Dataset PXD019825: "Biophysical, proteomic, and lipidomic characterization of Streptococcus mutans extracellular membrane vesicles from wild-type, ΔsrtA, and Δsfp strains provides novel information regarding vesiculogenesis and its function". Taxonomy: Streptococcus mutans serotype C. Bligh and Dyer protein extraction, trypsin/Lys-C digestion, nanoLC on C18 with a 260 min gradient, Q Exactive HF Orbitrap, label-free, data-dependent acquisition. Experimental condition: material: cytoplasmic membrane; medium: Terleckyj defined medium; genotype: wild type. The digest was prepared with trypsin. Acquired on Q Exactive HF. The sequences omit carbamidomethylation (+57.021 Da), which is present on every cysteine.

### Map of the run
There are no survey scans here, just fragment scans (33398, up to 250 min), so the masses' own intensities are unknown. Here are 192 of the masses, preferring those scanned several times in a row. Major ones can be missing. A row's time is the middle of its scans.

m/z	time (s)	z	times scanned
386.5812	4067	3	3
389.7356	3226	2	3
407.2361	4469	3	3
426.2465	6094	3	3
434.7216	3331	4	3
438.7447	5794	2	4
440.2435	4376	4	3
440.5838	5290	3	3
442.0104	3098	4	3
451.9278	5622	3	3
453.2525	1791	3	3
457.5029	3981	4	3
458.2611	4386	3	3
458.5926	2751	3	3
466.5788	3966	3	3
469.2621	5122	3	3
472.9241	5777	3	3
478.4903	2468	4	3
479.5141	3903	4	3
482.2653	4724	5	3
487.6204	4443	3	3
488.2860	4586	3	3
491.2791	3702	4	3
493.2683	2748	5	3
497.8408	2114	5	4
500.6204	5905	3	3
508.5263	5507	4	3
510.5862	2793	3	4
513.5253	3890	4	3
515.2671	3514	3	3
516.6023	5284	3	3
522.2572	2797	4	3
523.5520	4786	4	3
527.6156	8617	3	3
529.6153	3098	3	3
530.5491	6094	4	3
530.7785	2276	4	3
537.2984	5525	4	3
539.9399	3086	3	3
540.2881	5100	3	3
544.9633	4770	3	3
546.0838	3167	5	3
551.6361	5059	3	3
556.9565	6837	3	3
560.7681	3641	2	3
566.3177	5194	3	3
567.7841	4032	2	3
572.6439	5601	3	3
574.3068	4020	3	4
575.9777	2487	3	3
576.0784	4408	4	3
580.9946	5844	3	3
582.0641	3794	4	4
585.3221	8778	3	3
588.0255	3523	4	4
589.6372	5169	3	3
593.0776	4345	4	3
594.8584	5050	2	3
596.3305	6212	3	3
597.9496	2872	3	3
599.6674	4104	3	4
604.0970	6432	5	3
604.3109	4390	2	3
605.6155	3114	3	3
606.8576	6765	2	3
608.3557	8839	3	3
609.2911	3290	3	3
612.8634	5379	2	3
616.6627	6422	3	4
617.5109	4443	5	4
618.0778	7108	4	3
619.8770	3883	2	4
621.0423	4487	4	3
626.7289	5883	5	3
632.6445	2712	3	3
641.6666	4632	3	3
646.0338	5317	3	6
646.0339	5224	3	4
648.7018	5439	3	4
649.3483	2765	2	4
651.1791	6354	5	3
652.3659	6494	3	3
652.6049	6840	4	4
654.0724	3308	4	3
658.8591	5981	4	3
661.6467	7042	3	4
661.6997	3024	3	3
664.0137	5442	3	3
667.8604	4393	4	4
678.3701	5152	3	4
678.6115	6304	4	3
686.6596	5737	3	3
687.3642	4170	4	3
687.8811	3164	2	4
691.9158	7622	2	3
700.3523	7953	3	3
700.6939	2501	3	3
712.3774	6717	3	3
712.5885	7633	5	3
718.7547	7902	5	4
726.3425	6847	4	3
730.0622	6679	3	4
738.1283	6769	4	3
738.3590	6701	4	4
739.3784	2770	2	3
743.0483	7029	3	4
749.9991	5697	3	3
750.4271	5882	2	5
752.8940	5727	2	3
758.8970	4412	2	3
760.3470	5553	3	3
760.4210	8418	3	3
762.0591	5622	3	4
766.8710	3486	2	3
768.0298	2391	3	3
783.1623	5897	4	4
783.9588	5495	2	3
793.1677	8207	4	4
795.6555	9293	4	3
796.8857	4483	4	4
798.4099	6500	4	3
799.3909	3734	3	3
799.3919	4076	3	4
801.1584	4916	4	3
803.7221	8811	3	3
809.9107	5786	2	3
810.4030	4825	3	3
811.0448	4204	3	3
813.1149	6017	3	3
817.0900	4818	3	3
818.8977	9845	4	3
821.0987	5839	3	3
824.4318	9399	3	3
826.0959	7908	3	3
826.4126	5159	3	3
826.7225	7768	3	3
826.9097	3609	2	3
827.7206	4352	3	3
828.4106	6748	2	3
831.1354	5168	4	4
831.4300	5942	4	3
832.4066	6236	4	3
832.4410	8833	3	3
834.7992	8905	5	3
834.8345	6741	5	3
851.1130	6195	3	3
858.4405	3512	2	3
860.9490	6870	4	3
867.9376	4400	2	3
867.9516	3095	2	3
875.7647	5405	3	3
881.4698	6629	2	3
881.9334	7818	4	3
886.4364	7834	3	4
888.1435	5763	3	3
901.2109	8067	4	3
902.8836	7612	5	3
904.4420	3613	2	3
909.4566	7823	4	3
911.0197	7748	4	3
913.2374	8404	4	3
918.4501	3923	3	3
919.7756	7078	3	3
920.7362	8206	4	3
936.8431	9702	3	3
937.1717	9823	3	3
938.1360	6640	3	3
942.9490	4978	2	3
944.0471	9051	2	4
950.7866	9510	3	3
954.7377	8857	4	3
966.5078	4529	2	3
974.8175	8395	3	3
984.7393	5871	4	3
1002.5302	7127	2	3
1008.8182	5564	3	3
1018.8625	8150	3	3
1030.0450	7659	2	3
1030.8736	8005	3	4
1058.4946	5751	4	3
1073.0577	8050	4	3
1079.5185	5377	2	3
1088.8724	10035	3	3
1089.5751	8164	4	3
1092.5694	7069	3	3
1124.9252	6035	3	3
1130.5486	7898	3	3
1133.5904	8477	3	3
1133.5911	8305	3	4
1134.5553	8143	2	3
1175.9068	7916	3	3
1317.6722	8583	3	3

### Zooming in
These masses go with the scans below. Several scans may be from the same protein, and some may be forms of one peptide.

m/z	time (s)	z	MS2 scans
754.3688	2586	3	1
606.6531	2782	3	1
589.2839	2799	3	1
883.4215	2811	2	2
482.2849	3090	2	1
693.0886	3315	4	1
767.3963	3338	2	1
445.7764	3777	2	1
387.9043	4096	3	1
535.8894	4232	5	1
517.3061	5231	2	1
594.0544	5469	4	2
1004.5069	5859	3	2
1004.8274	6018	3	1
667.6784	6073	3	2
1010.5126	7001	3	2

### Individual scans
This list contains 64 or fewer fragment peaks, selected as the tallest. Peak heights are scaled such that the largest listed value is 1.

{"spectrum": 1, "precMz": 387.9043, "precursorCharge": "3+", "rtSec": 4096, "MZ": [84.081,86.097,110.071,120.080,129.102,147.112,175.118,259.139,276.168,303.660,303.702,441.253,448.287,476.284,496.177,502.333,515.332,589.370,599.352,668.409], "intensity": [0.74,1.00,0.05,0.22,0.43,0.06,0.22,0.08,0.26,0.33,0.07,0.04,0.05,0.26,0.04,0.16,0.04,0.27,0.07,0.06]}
Peak labels: 84.081 K-NH3 immonium | 86.097 L/I immonium | 120.080 F immonium | 175.118 y1 | 259.139 b2-NH3 | 276.168 b2 | 448.287 a4 | 476.284 b4 | 502.333 y4 | 589.370 y5 | 668.409 y6-H2O
Call: KFSIPSLLTR [confident, 99%]
From: ABC transporter, ATP-binding protein (SMU_922, Q8DUK5)

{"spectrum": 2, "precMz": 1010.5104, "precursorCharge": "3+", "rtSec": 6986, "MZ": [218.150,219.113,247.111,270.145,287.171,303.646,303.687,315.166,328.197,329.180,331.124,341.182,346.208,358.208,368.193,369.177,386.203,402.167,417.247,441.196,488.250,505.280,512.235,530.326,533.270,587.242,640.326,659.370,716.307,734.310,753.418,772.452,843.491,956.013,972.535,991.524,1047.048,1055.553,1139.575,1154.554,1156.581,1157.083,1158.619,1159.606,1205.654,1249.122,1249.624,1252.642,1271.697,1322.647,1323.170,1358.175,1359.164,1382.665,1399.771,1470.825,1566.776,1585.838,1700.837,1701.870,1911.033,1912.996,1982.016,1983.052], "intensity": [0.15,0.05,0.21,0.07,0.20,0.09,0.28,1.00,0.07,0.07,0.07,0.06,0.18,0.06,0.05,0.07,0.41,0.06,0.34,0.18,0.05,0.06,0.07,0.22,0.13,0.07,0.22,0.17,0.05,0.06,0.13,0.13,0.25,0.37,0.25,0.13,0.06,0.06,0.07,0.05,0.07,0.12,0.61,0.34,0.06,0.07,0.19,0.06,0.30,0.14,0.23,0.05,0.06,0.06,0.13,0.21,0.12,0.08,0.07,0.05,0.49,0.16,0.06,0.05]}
Peak labels: 218.150 y2 | 219.113 int(AF) | 287.171 a3 | 315.166 b3 | 328.197 y3-H2O | 329.180 y3-NH3 | 331.124 int(QSD) | 346.208 y3 | 358.208 a4 | 368.193 b4-H2O | 369.177 b4-NH3 | 386.203 b4 | 417.247 y4 | 441.196 int(PLDD) | 512.235 int(PLDDA) | 530.326 y5 | 533.270 b5 | 640.326 int(PLDDAK) | 659.370 y6 | 772.452 y7 | 843.491 y8 | 956.013 y17 2+ | 972.535 y9 | 991.524 y18 2+ | 1047.048 y19-NH3 2+ | 1055.553 y19 2+ | 1156.581 y21 2+ | 1157.083 y21 2+ 13C | 1158.619 y10 | 1249.122 y23 2+ | 1249.624 y23 2+ 13C | 1271.697 y11 | 1322.647 y24 2+ | 1358.175 y25 2+ | 1399.771 y12 | 1470.825 y13 | 1585.838 y14 | 1911.033 y17
Call: SNIAFGQSDQAPLDDAKIWEALELAQAK [confident, 99%]
From: ABC transporter, ATP-binding protein (SMU_922, Q8DUK5)

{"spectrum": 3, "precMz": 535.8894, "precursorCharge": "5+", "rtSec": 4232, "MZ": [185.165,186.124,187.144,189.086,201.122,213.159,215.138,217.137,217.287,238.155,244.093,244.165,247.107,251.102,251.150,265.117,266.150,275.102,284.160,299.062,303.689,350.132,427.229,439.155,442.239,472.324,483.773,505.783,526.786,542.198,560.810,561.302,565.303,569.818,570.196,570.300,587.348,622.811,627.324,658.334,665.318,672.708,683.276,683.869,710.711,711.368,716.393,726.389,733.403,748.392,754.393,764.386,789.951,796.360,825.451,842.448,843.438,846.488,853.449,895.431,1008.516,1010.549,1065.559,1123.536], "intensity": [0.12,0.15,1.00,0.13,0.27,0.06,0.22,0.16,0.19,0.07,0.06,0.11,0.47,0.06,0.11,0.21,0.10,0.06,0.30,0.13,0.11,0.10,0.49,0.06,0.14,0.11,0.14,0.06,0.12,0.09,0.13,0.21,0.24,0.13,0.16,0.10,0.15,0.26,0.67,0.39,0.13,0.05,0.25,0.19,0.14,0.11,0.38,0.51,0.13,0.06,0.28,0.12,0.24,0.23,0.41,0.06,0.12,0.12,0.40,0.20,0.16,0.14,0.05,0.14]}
Peak labels: 201.122 b2 | 284.160 b3-H2O | 439.155 int(DADH) | 442.239 y4 | 505.783 y10 2+ | 560.810 y11-H2O 2+ | 561.302 y11-NH3 2+ | 569.818 y11 2+ | 570.300 y5 | 627.324 y6 | 683.869 y13 2+ | 710.711 y20 3+ | 726.389 y7 | 733.403 y14 2+ | 754.393 y21 3+ | 789.951 y15 2+ | 825.451 y8 | 846.488 y16 2+ | 1010.549 y10 | 1065.559 y20 2+
Call: ISTIMDADHILVLDQGKVVGQGTHK [confident, 99%]
From: ABC transporter, ATP-binding protein (SMU_922, Q8DUK5)
Likely co-fragmented peptide: EYADYLHEDLAIR [z=3] - 472.324 y4 | 587.348 y5 | 716.393 y6 | 853.449 y7

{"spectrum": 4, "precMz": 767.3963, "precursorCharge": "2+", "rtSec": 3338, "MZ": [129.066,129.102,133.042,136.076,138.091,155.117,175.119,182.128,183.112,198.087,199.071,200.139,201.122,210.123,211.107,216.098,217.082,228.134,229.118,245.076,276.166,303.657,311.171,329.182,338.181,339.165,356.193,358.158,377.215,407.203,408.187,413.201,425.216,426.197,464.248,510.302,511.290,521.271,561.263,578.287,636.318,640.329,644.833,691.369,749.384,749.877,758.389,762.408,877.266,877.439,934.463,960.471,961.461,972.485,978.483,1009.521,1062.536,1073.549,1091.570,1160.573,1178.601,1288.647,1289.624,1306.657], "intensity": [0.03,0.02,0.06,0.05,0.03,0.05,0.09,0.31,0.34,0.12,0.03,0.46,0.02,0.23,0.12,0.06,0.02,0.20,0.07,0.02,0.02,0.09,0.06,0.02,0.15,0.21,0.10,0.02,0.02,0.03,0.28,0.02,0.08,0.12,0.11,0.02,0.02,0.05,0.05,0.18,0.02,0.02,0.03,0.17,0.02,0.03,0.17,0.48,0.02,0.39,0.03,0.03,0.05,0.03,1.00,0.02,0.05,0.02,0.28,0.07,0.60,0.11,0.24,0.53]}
Peak labels: 175.119 y1 | 183.112 int(SL-H2O) | 198.087 int(QS-H2O) | 199.071 int(TD-H2O) | 200.139 a2 | 201.122 int(SL) | 210.123 b2-H2O | 211.107 b2-NH3 | 216.098 int(QS) | 217.082 int(TD) | 228.134 b2 | 276.166 y2 | 311.171 int(QSL-H2O) | 329.182 int(QSL) | 338.181 b3-H2O | 339.165 b3-NH3 | 356.193 b3 | 377.215 y3 | 425.216 b4-H2O | 426.197 b4-NH3 | 464.248 y4 | 561.263 y5-NH3 | 578.287 y5 | 640.329 b6-NH3 | 644.833 y12-H2O 2+ | 691.369 y6 | 758.389 p-H2O 2+ | 762.408 y7 | 877.439 y8 | 960.471 y9-H2O | 961.461 y9-NH3 | 978.483 y9 | 1073.549 y10-H2O | 1091.570 y10 | 1178.601 y11 | 1288.647 y12-H2O | 1289.624 y12-NH3 | 1306.657 y12
Call: QVQSLTDALNSTTR [confident, 99%]
From: ABC transporter, ATP-binding protein (SMU_922, Q8DUK5)

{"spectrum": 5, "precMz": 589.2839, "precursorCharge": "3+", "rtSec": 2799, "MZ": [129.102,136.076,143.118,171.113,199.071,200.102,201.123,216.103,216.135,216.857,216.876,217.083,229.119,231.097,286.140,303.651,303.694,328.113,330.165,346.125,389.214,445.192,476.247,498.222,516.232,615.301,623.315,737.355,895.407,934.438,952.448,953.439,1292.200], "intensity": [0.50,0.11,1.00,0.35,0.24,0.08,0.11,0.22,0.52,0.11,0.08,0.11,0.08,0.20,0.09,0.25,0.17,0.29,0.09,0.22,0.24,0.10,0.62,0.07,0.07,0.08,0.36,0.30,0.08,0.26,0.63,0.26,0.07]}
Peak labels: 129.102 y1-H2O | 143.118 a2 | 171.113 b2 | 199.071 int(DT-H2O) | 200.102 int(AQ) | 201.123 int(LD-CO) | 217.083 int(DT) | 229.119 int(LD) | 231.097 int(TE) | 286.140 b3 | 303.651 y6-NH3 2+ | 328.113 int(DTE-H2O) | 330.165 int(LDT) | 346.125 int(DTE) | 389.214 y4 | 445.192 int(DTEV) | 476.247 y5 | 498.222 b5-H2O | 516.232 b5 | 615.301 b6 | 623.315 y6 | 737.355 y7 | 934.438 y10-H2O | 952.448 y10
Call: GLDTEVAQGGTNFSGGQK [confident, 99%]
From: ABC transporter, ATP-binding protein (SMU_922, Q8DUK5)

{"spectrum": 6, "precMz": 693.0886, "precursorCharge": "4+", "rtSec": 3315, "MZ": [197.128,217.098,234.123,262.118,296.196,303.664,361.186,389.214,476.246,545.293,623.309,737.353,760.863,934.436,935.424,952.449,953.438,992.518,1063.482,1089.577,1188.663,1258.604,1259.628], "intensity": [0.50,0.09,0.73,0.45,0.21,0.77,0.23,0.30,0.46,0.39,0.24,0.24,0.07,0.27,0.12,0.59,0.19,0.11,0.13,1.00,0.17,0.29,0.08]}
Relative to scan 5, this peptide measures about 1003.50 Da heavier. Shared peaks include scan 5's y4, y5, y6, y7 and y10.
Peak labels: 234.123 a2 | 262.118 b2 | 361.186 b3 | 389.214 y4 | 476.246 y5 | 623.309 y6 | 737.353 y7 | 934.436 y10-H2O | 935.424 y10-NH3 | 952.449 y10 | 1063.482 y11-NH3
Call: NFVEEKEKGLDTEVAQGGTNFSGGQK [fairly confident, 90%]
From: ABC transporter, ATP-binding protein (SMU_922, Q8DUK5)

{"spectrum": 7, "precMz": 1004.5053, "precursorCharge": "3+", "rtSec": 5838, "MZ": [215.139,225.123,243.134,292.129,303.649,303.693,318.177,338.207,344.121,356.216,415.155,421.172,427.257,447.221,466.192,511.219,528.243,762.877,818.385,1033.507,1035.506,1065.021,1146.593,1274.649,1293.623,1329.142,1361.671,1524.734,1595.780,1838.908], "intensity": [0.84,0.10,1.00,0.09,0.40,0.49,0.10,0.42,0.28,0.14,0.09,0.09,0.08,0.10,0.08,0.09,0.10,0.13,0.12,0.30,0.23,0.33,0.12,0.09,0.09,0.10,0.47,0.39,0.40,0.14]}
Peak labels: 215.139 a2 | 225.123 b2-H2O | 243.134 b2 | 292.129 int(YQ) | 318.177 y3 | 338.207 b3-H2O | 344.121 int(NND) | 356.216 b3 | 415.155 int(ANND) | 421.172 int(YQE) | 427.257 b4 | 447.221 y4 | 762.877 y13 2+ | 818.385 y7 | 1033.507 y9 | 1065.021 y18 2+ | 1146.593 y10 | 1274.649 y11 | 1361.671 y12 | 1524.734 y13 | 1595.780 y14
Call: ELLANNDIYQEIAYSQLSKEELENGK [fairly confident, 90%]
From: ABC transporter, ATP-binding protein (SMU_922, Q8DUK5)

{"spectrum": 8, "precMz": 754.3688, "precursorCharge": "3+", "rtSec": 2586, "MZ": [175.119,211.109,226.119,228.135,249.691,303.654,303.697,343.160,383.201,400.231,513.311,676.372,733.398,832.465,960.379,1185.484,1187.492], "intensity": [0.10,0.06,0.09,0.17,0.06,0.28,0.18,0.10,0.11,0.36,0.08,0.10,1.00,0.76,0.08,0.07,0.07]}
Peak labels: 175.119 y1 | 211.109 b2-NH3 | 226.119 int(PQ) | 228.135 b2 | 343.160 b3 | 383.201 y3-NH3 | 400.231 y3 | 513.311 y4 | 676.372 y5 | 733.398 y6 | 832.465 y7 | 960.379 b8 | 1187.492 b10
Call: VQDYSHDDLNNKVGYIPQR [confident, 99%]
From: ABC transporter, ATP-binding protein (SMU_922, Q8DUK5)

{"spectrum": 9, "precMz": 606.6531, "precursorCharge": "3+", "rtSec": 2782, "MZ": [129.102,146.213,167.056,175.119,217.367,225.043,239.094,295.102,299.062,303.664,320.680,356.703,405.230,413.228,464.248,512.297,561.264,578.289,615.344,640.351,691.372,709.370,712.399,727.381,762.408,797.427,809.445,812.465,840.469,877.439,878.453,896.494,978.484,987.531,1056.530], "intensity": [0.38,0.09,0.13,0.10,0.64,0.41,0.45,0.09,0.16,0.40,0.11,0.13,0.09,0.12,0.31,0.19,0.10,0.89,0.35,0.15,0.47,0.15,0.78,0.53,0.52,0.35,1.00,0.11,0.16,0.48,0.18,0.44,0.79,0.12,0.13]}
Compared with scan 4, the neutral mass is about 284.16 Da heavier. Shared peaks include scan 4's y1, y4, y5, y6, y7, y8 and y9. Moved by the same mass: that scan's b2 to 512.297 (b4 here), b3 to 640.351 (b5 here).
Peak labels: 175.119 y1 | 320.680 b5 2+ | 413.228 b3 | 464.248 y4 | 512.297 b4 | 561.264 y5-NH3 | 578.289 y5 | 640.351 b5 | 691.372 y6 | 709.370 b6-H2O | 727.381 b6 | 762.408 y7 | 840.469 b7 | 877.439 y8 | 978.484 y9 | 1056.530 b9
Call: QRQVQSLTDALNSTTR [confident, 99%]
From: ABC transporter, ATP-binding protein (SMU_922, Q8DUK5)

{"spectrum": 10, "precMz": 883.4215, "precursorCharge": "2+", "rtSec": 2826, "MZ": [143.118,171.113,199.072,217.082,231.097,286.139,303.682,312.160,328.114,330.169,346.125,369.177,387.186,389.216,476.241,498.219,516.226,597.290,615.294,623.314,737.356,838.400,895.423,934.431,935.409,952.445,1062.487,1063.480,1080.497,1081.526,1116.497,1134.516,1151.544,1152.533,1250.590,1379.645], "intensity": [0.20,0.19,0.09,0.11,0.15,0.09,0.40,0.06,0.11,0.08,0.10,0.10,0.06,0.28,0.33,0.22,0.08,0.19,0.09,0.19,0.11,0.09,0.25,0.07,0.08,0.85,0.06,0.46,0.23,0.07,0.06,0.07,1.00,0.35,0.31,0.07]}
Same neutral mass as scan 5, at another charge and at about the same time. The peaks in common include scan 5's b3, b5, b6, y4, y5, y6, y7 and y10.
Peak labels: 143.118 a2 | 171.113 b2 | 199.072 int(DT-H2O) | 217.082 int(DT) | 231.097 int(TE) | 286.139 b3 | 328.114 int(DTE-H2O) | 346.125 int(DTE) | 369.177 b4-H2O | 387.186 b4 | 389.216 y4 | 476.241 y5 | 498.219 b5-H2O | 516.226 b5 | 597.290 b6-H2O | 615.294 b6 | 623.314 y6 | 737.356 y7 | 838.400 y8 | 895.423 y9 | 934.431 y10-H2O | 935.409 y10-NH3 | 952.445 y10 | 1062.487 y11-H2O | 1063.480 y11-NH3 | 1080.497 y11 | 1134.516 y12-NH3 | 1151.544 y12 | 1250.590 y13 | 1379.645 y14
Call: GLDTEVAQGGTNFSGGQK [confident, 99%]
From: ABC transporter, ATP-binding protein (SMU_922, Q8DUK5)

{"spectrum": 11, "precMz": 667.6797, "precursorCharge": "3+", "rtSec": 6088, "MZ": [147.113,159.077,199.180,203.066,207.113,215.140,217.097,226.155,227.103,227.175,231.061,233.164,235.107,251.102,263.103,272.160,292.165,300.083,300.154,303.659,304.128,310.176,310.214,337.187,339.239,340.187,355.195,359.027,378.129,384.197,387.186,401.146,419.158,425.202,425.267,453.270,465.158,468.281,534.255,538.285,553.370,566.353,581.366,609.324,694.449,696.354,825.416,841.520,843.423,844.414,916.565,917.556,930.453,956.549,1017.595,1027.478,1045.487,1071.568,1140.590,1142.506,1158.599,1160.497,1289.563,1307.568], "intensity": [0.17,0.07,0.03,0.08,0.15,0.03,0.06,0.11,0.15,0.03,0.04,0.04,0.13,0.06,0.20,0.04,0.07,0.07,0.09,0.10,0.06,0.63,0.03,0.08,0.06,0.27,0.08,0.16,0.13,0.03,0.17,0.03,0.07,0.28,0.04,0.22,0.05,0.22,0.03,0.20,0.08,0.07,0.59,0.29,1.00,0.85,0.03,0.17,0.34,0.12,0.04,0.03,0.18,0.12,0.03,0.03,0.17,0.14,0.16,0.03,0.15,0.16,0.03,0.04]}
Peak labels: 147.113 y1 | 159.077 int(SA) | 199.180 int(IL-CO) | 203.066 int(DS) | 207.113 int(SF-CO) | 217.097 int(SF-H2O) | 226.155 b2 | 227.103 int(PE) | 227.175 int(IL) | 231.061 int(DD) | 235.107 int(SF) | 263.103 int(FD) | 272.160 int(SAL) | 292.165 y2-H2O | 300.154 int(ALD) | 310.176 y2 | 337.187 b3-H2O | 340.187 int(PEI) | 355.195 b3 | 378.129 int(FDD) | 387.186 int(SALD) | 425.202 y3 | 453.270 int(PEIL) | 465.158 int(FDDS) | 468.281 b4 | 538.285 y4 | 553.370 a5 | 566.353 int(PEILI) | 581.366 b5 | 609.324 y5 | 694.449 b6 | 696.354 y6 | 825.416 y7-H2O | 841.520 b7 | 843.423 y7 | 930.453 y8 | 956.549 b8 | 1027.478 y9-H2O | 1045.487 y9 | 1071.568 b9 | 1140.590 b10-H2O | 1142.506 y10-H2O | 1158.599 b10 | 1160.497 y10 | 1289.563 y11-H2O | 1307.568 y11
Call: KPEILIFDDSFSALDYK [confident, 99%]
From: ABC transporter, ATP-binding protein (SMU_922, Q8DUK5)

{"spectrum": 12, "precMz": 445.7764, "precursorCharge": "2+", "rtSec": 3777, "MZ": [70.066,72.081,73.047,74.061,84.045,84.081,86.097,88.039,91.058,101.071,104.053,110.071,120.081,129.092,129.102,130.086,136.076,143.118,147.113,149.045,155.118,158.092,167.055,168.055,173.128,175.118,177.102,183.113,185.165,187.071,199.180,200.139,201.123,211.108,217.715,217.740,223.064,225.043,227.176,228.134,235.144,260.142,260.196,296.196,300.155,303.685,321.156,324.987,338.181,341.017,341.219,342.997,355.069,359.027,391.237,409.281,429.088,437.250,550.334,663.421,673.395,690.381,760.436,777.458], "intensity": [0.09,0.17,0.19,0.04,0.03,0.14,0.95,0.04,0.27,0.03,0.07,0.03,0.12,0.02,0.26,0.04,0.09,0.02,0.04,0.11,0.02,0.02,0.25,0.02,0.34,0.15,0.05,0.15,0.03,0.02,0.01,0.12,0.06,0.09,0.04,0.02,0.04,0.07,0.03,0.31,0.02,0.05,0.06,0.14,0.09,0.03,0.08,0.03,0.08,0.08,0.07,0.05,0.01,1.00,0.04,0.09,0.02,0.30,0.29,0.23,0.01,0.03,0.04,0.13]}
Peak labels: 72.081 V immonium | 86.097 L/I immonium | 136.076 Y immonium | 158.092 y1-NH3 | 175.118 y1 | 199.180 int(LL-CO) | 200.139 a2 | 211.108 b2-NH3 | 227.176 int(LL) | 228.134 b2 | 321.156 y2-NH3 | 338.181 y2 | 341.219 b3 | 437.250 y3 | 550.334 y4 | 663.421 y5 | 760.436 y6-NH3 | 777.458 y6
Call: LNLLVYR [confident, 99%]
From: ABC transporter, ATP-binding protein (SMU_922, Q8DUK5)

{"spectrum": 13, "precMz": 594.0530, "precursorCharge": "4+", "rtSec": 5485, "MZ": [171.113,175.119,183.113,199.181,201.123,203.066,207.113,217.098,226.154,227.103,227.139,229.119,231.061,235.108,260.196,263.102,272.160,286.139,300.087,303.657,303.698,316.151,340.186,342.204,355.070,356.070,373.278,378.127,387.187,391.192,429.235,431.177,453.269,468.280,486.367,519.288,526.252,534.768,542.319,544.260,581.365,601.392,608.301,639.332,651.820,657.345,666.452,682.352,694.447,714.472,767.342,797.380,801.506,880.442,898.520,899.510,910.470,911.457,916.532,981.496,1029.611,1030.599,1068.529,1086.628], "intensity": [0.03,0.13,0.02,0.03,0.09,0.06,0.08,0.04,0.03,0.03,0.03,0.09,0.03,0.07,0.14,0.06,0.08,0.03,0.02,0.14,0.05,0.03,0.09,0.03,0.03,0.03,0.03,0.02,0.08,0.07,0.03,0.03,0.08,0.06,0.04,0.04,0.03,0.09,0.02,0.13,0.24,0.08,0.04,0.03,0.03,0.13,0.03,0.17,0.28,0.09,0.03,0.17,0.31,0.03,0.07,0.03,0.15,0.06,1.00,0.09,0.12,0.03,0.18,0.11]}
Compared with scan 11, the neutral mass is about 372.17 Da heavier. The peaks in common include scan 11's b2, b4, b5 and b6. Shifted by that mass: scan 11's y1 to 519.288 (y4 here), y2 to 682.352 (y5 here), y3 to 797.380 (y6 here), y4 to 910.470 (y7 here), y5 to 981.496 (y8 here).
Peak labels: 175.119 y1 | 226.154 b2 | 272.160 int(SAL) | 340.186 int(PEI) | 378.127 int(FDD) | 387.187 int(SALD) | 391.192 y3 | 453.269 int(PEIL) | 468.280 b4 | 519.288 y4 | 526.252 y9-NH3 2+ | 534.768 y9 2+ | 581.365 b5 | 608.301 y10 2+ | 651.820 y11 2+ | 666.452 a6 | 682.352 y5 | 694.447 b6 | 797.380 y6 | 910.470 y7 | 981.496 y8 | 1068.529 y9
Call: KPEILIFDDSFSALDYKTDR [confident, 99%]
From: ABC transporter, ATP-binding protein (SMU_922, Q8DUK5)

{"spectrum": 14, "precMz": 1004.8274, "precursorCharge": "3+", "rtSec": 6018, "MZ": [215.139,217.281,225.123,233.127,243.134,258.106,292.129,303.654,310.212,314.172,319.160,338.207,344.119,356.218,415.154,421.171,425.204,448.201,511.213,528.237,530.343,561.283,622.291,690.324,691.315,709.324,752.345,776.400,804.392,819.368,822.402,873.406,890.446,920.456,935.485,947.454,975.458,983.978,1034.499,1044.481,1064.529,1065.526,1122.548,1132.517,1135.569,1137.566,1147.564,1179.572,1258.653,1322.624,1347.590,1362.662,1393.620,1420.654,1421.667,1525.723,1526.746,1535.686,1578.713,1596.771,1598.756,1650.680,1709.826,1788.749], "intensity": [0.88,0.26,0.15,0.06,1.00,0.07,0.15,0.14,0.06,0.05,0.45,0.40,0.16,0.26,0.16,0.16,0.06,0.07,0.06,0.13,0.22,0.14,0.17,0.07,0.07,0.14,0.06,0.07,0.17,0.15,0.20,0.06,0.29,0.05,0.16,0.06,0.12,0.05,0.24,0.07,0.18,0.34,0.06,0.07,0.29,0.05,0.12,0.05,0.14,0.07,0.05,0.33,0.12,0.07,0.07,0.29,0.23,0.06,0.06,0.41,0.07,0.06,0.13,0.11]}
Against scan 7, the neutral mass is about 0.97 Da heavier. Recurring here: that scan's b2 and b3. Moved by the same mass: that scan's y7 to 819.368, y10 to 1147.564, y12 to 1362.662, y13 to 1525.723, y14 to 1596.771.
Peak labels: 215.139 a2 | 225.123 b2-H2O | 243.134 b2 | 258.106 int(QE) | 292.129 int(YQ) | 314.172 int(EIA) | 319.160 y3 | 338.207 b3-H2O | 344.119 int(NND) | 356.218 b3 | 415.154 int(ANND) | 421.171 int(YQE) | 448.201 y4 | 561.283 y5 | 690.324 y6 | 752.345 b7-H2O | 819.368 y7 | 947.454 y8 | 975.458 y17-NH3 2+ | 983.978 y17 2+ | 1034.499 y9 | 1065.526 y18 2+ | 1147.564 y10 | 1179.572 y20 2+ | 1362.662 y12 | 1525.723 y13 | 1596.771 y14 | 1709.826 y15
Call: ELLANNDIYQEIAYSQLSKEELEN(+0.98)GK [fairly confident, 95%]
From: ABC transporter, ATP-binding protein (SMU_922, Q8DUK5)

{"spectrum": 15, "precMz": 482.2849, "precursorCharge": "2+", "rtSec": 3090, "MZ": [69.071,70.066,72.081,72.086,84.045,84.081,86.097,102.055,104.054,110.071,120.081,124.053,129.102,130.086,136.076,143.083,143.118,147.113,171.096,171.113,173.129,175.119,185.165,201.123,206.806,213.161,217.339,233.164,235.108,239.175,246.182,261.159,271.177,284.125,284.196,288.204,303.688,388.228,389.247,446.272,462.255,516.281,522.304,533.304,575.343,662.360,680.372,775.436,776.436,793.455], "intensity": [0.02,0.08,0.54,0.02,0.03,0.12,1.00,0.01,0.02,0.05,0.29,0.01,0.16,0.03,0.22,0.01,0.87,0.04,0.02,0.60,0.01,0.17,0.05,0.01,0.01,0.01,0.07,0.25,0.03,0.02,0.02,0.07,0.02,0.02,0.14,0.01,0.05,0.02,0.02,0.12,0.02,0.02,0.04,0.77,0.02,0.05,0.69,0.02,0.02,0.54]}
Peak labels: 72.081 V immonium | 86.097 L/I immonium | 120.081 F immonium | 143.118 a2 | 171.113 b2 | 175.119 y1 | 185.165 int(VL-CO) | 213.161 int(VL) | 233.164 int(LF-CO) | 235.108 int(FS) | 261.159 int(LF) | 271.177 y2-NH3 | 284.196 b3 | 288.204 y2 | 388.228 y7-H2O 2+ | 389.247 y3 | 446.272 y4 | 516.281 y5-NH3 | 533.304 y5 | 662.360 y6-H2O | 680.372 y6 | 776.436 y7-NH3 | 793.455 y7
Call: AVLFSGTIR [confident, 99%]
From: ABC transporter, ATP-binding protein (SMU_922, Q8DUK5)

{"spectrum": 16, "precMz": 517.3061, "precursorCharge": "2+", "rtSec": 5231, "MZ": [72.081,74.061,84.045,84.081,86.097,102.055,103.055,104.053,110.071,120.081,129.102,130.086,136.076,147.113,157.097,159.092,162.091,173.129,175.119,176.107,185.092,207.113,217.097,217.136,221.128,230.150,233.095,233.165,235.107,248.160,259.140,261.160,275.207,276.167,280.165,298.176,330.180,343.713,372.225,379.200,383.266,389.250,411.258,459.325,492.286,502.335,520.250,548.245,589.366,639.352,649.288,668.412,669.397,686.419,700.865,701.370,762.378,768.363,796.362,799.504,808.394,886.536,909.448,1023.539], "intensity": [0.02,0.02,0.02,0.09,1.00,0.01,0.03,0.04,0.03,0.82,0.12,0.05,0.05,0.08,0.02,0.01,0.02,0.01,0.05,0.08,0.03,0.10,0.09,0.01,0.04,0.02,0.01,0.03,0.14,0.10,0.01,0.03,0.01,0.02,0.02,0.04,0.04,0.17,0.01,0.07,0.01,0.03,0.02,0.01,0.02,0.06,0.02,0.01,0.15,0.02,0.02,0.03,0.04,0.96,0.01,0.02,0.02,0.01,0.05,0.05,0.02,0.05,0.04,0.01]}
Compared with scan 1, this peptide measures about 128.09 Da lighter. The peaks in common include that scan's y1, y4 and y5.
Peak labels: 74.061 T immonium | 86.097 L/I immonium | 120.081 F immonium | 157.097 int(PS-CO) | 175.119 y1 | 185.092 int(PS) | 207.113 a2 | 217.097 b2-H2O | 235.107 b2 | 259.140 y2-NH3 | 276.167 y2 | 280.165 int(SIP-H2O) | 298.176 int(SIP) | 330.180 b3-H2O | 343.713 y6 2+ | 372.225 y3-NH3 | 389.250 y3 | 411.258 int(IPSL) | 502.335 y4 | 589.366 y5 | 668.412 y6-H2O | 669.397 y6-NH3 | 686.419 y6 | 799.504 y7 | 886.536 y8
Call: FSIPSLLTR [confident, 99%]
From: ABC transporter, ATP-binding protein (SMU_922, Q8DUK5)
Likely co-fragmented peptide: FTDRFELFIMTK [z=3] - 147.113 y1 | 248.160 y2 | 379.200 y3 | 492.286 y4 | 520.250 b4 | 639.352 y5 | 796.362 b6 | 909.448 b7

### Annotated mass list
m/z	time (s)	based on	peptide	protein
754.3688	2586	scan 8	VQDYSHDDLNNKVGYIPQR	ABC transporter, ATP-binding protein (Q8DUK5)
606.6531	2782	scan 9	QRQVQSLTDALNSTTR	ABC transporter, ATP-binding protein (Q8DUK5)
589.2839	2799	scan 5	GLDTEVAQGGTNFSGGQK	ABC transporter, ATP-binding protein (Q8DUK5)
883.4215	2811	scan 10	GLDTEVAQGGTNFSGGQK	ABC transporter, ATP-binding protein (Q8DUK5)
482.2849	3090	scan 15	AVLFSGTIR	ABC transporter, ATP-binding protein (Q8DUK5)
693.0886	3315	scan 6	NFVEEKEKGLDTEVAQGGTNFSGGQK	ABC transporter, ATP-binding protein (Q8DUK5)
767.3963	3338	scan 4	QVQSLTDALNSTTR	ABC transporter, ATP-binding protein (Q8DUK5)
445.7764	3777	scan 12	LNLLVYR	ABC transporter, ATP-binding protein (Q8DUK5)
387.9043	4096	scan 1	KFSIPSLLTR	ABC transporter, ATP-binding protein (Q8DUK5)
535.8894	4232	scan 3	ISTIMDADHILVLDQGKVVGQGTHK	ABC transporter, ATP-binding protein (Q8DUK5)
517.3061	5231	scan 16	FSIPSLLTR	ABC transporter, ATP-binding protein (Q8DUK5)
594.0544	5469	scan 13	KPEILIFDDSFSALDYKTDR	ABC transporter, ATP-binding protein (Q8DUK5)
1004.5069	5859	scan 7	ELLANNDIYQEIAYSQLSKEELENGK	ABC transporter, ATP-binding protein (Q8DUK5)
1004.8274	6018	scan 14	ELLANNDIYQEIAYSQLSKEELEN(+0.98)GK	ABC transporter, ATP-binding protein (Q8DUK5)
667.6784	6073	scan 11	KPEILIFDDSFSALDYK	ABC transporter, ATP-binding protein (Q8DUK5)
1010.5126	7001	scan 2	SNIAFGQSDQAPLDDAKIWEALELAQAK	ABC transporter, ATP-binding protein (Q8DUK5)

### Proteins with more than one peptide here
- Scans 1, 2, 3, 4, 5, 6, 7, 8, 9, 10, 11, 12, 13, 14, 15 and 16: 14 peptides of ABC transporter, ATP-binding protein (SMU_922, Q8DUK5). These scans cover residues 108-117, 183-198, 230-236, 416-497, 509-528 and 550-600 of its 600 residues.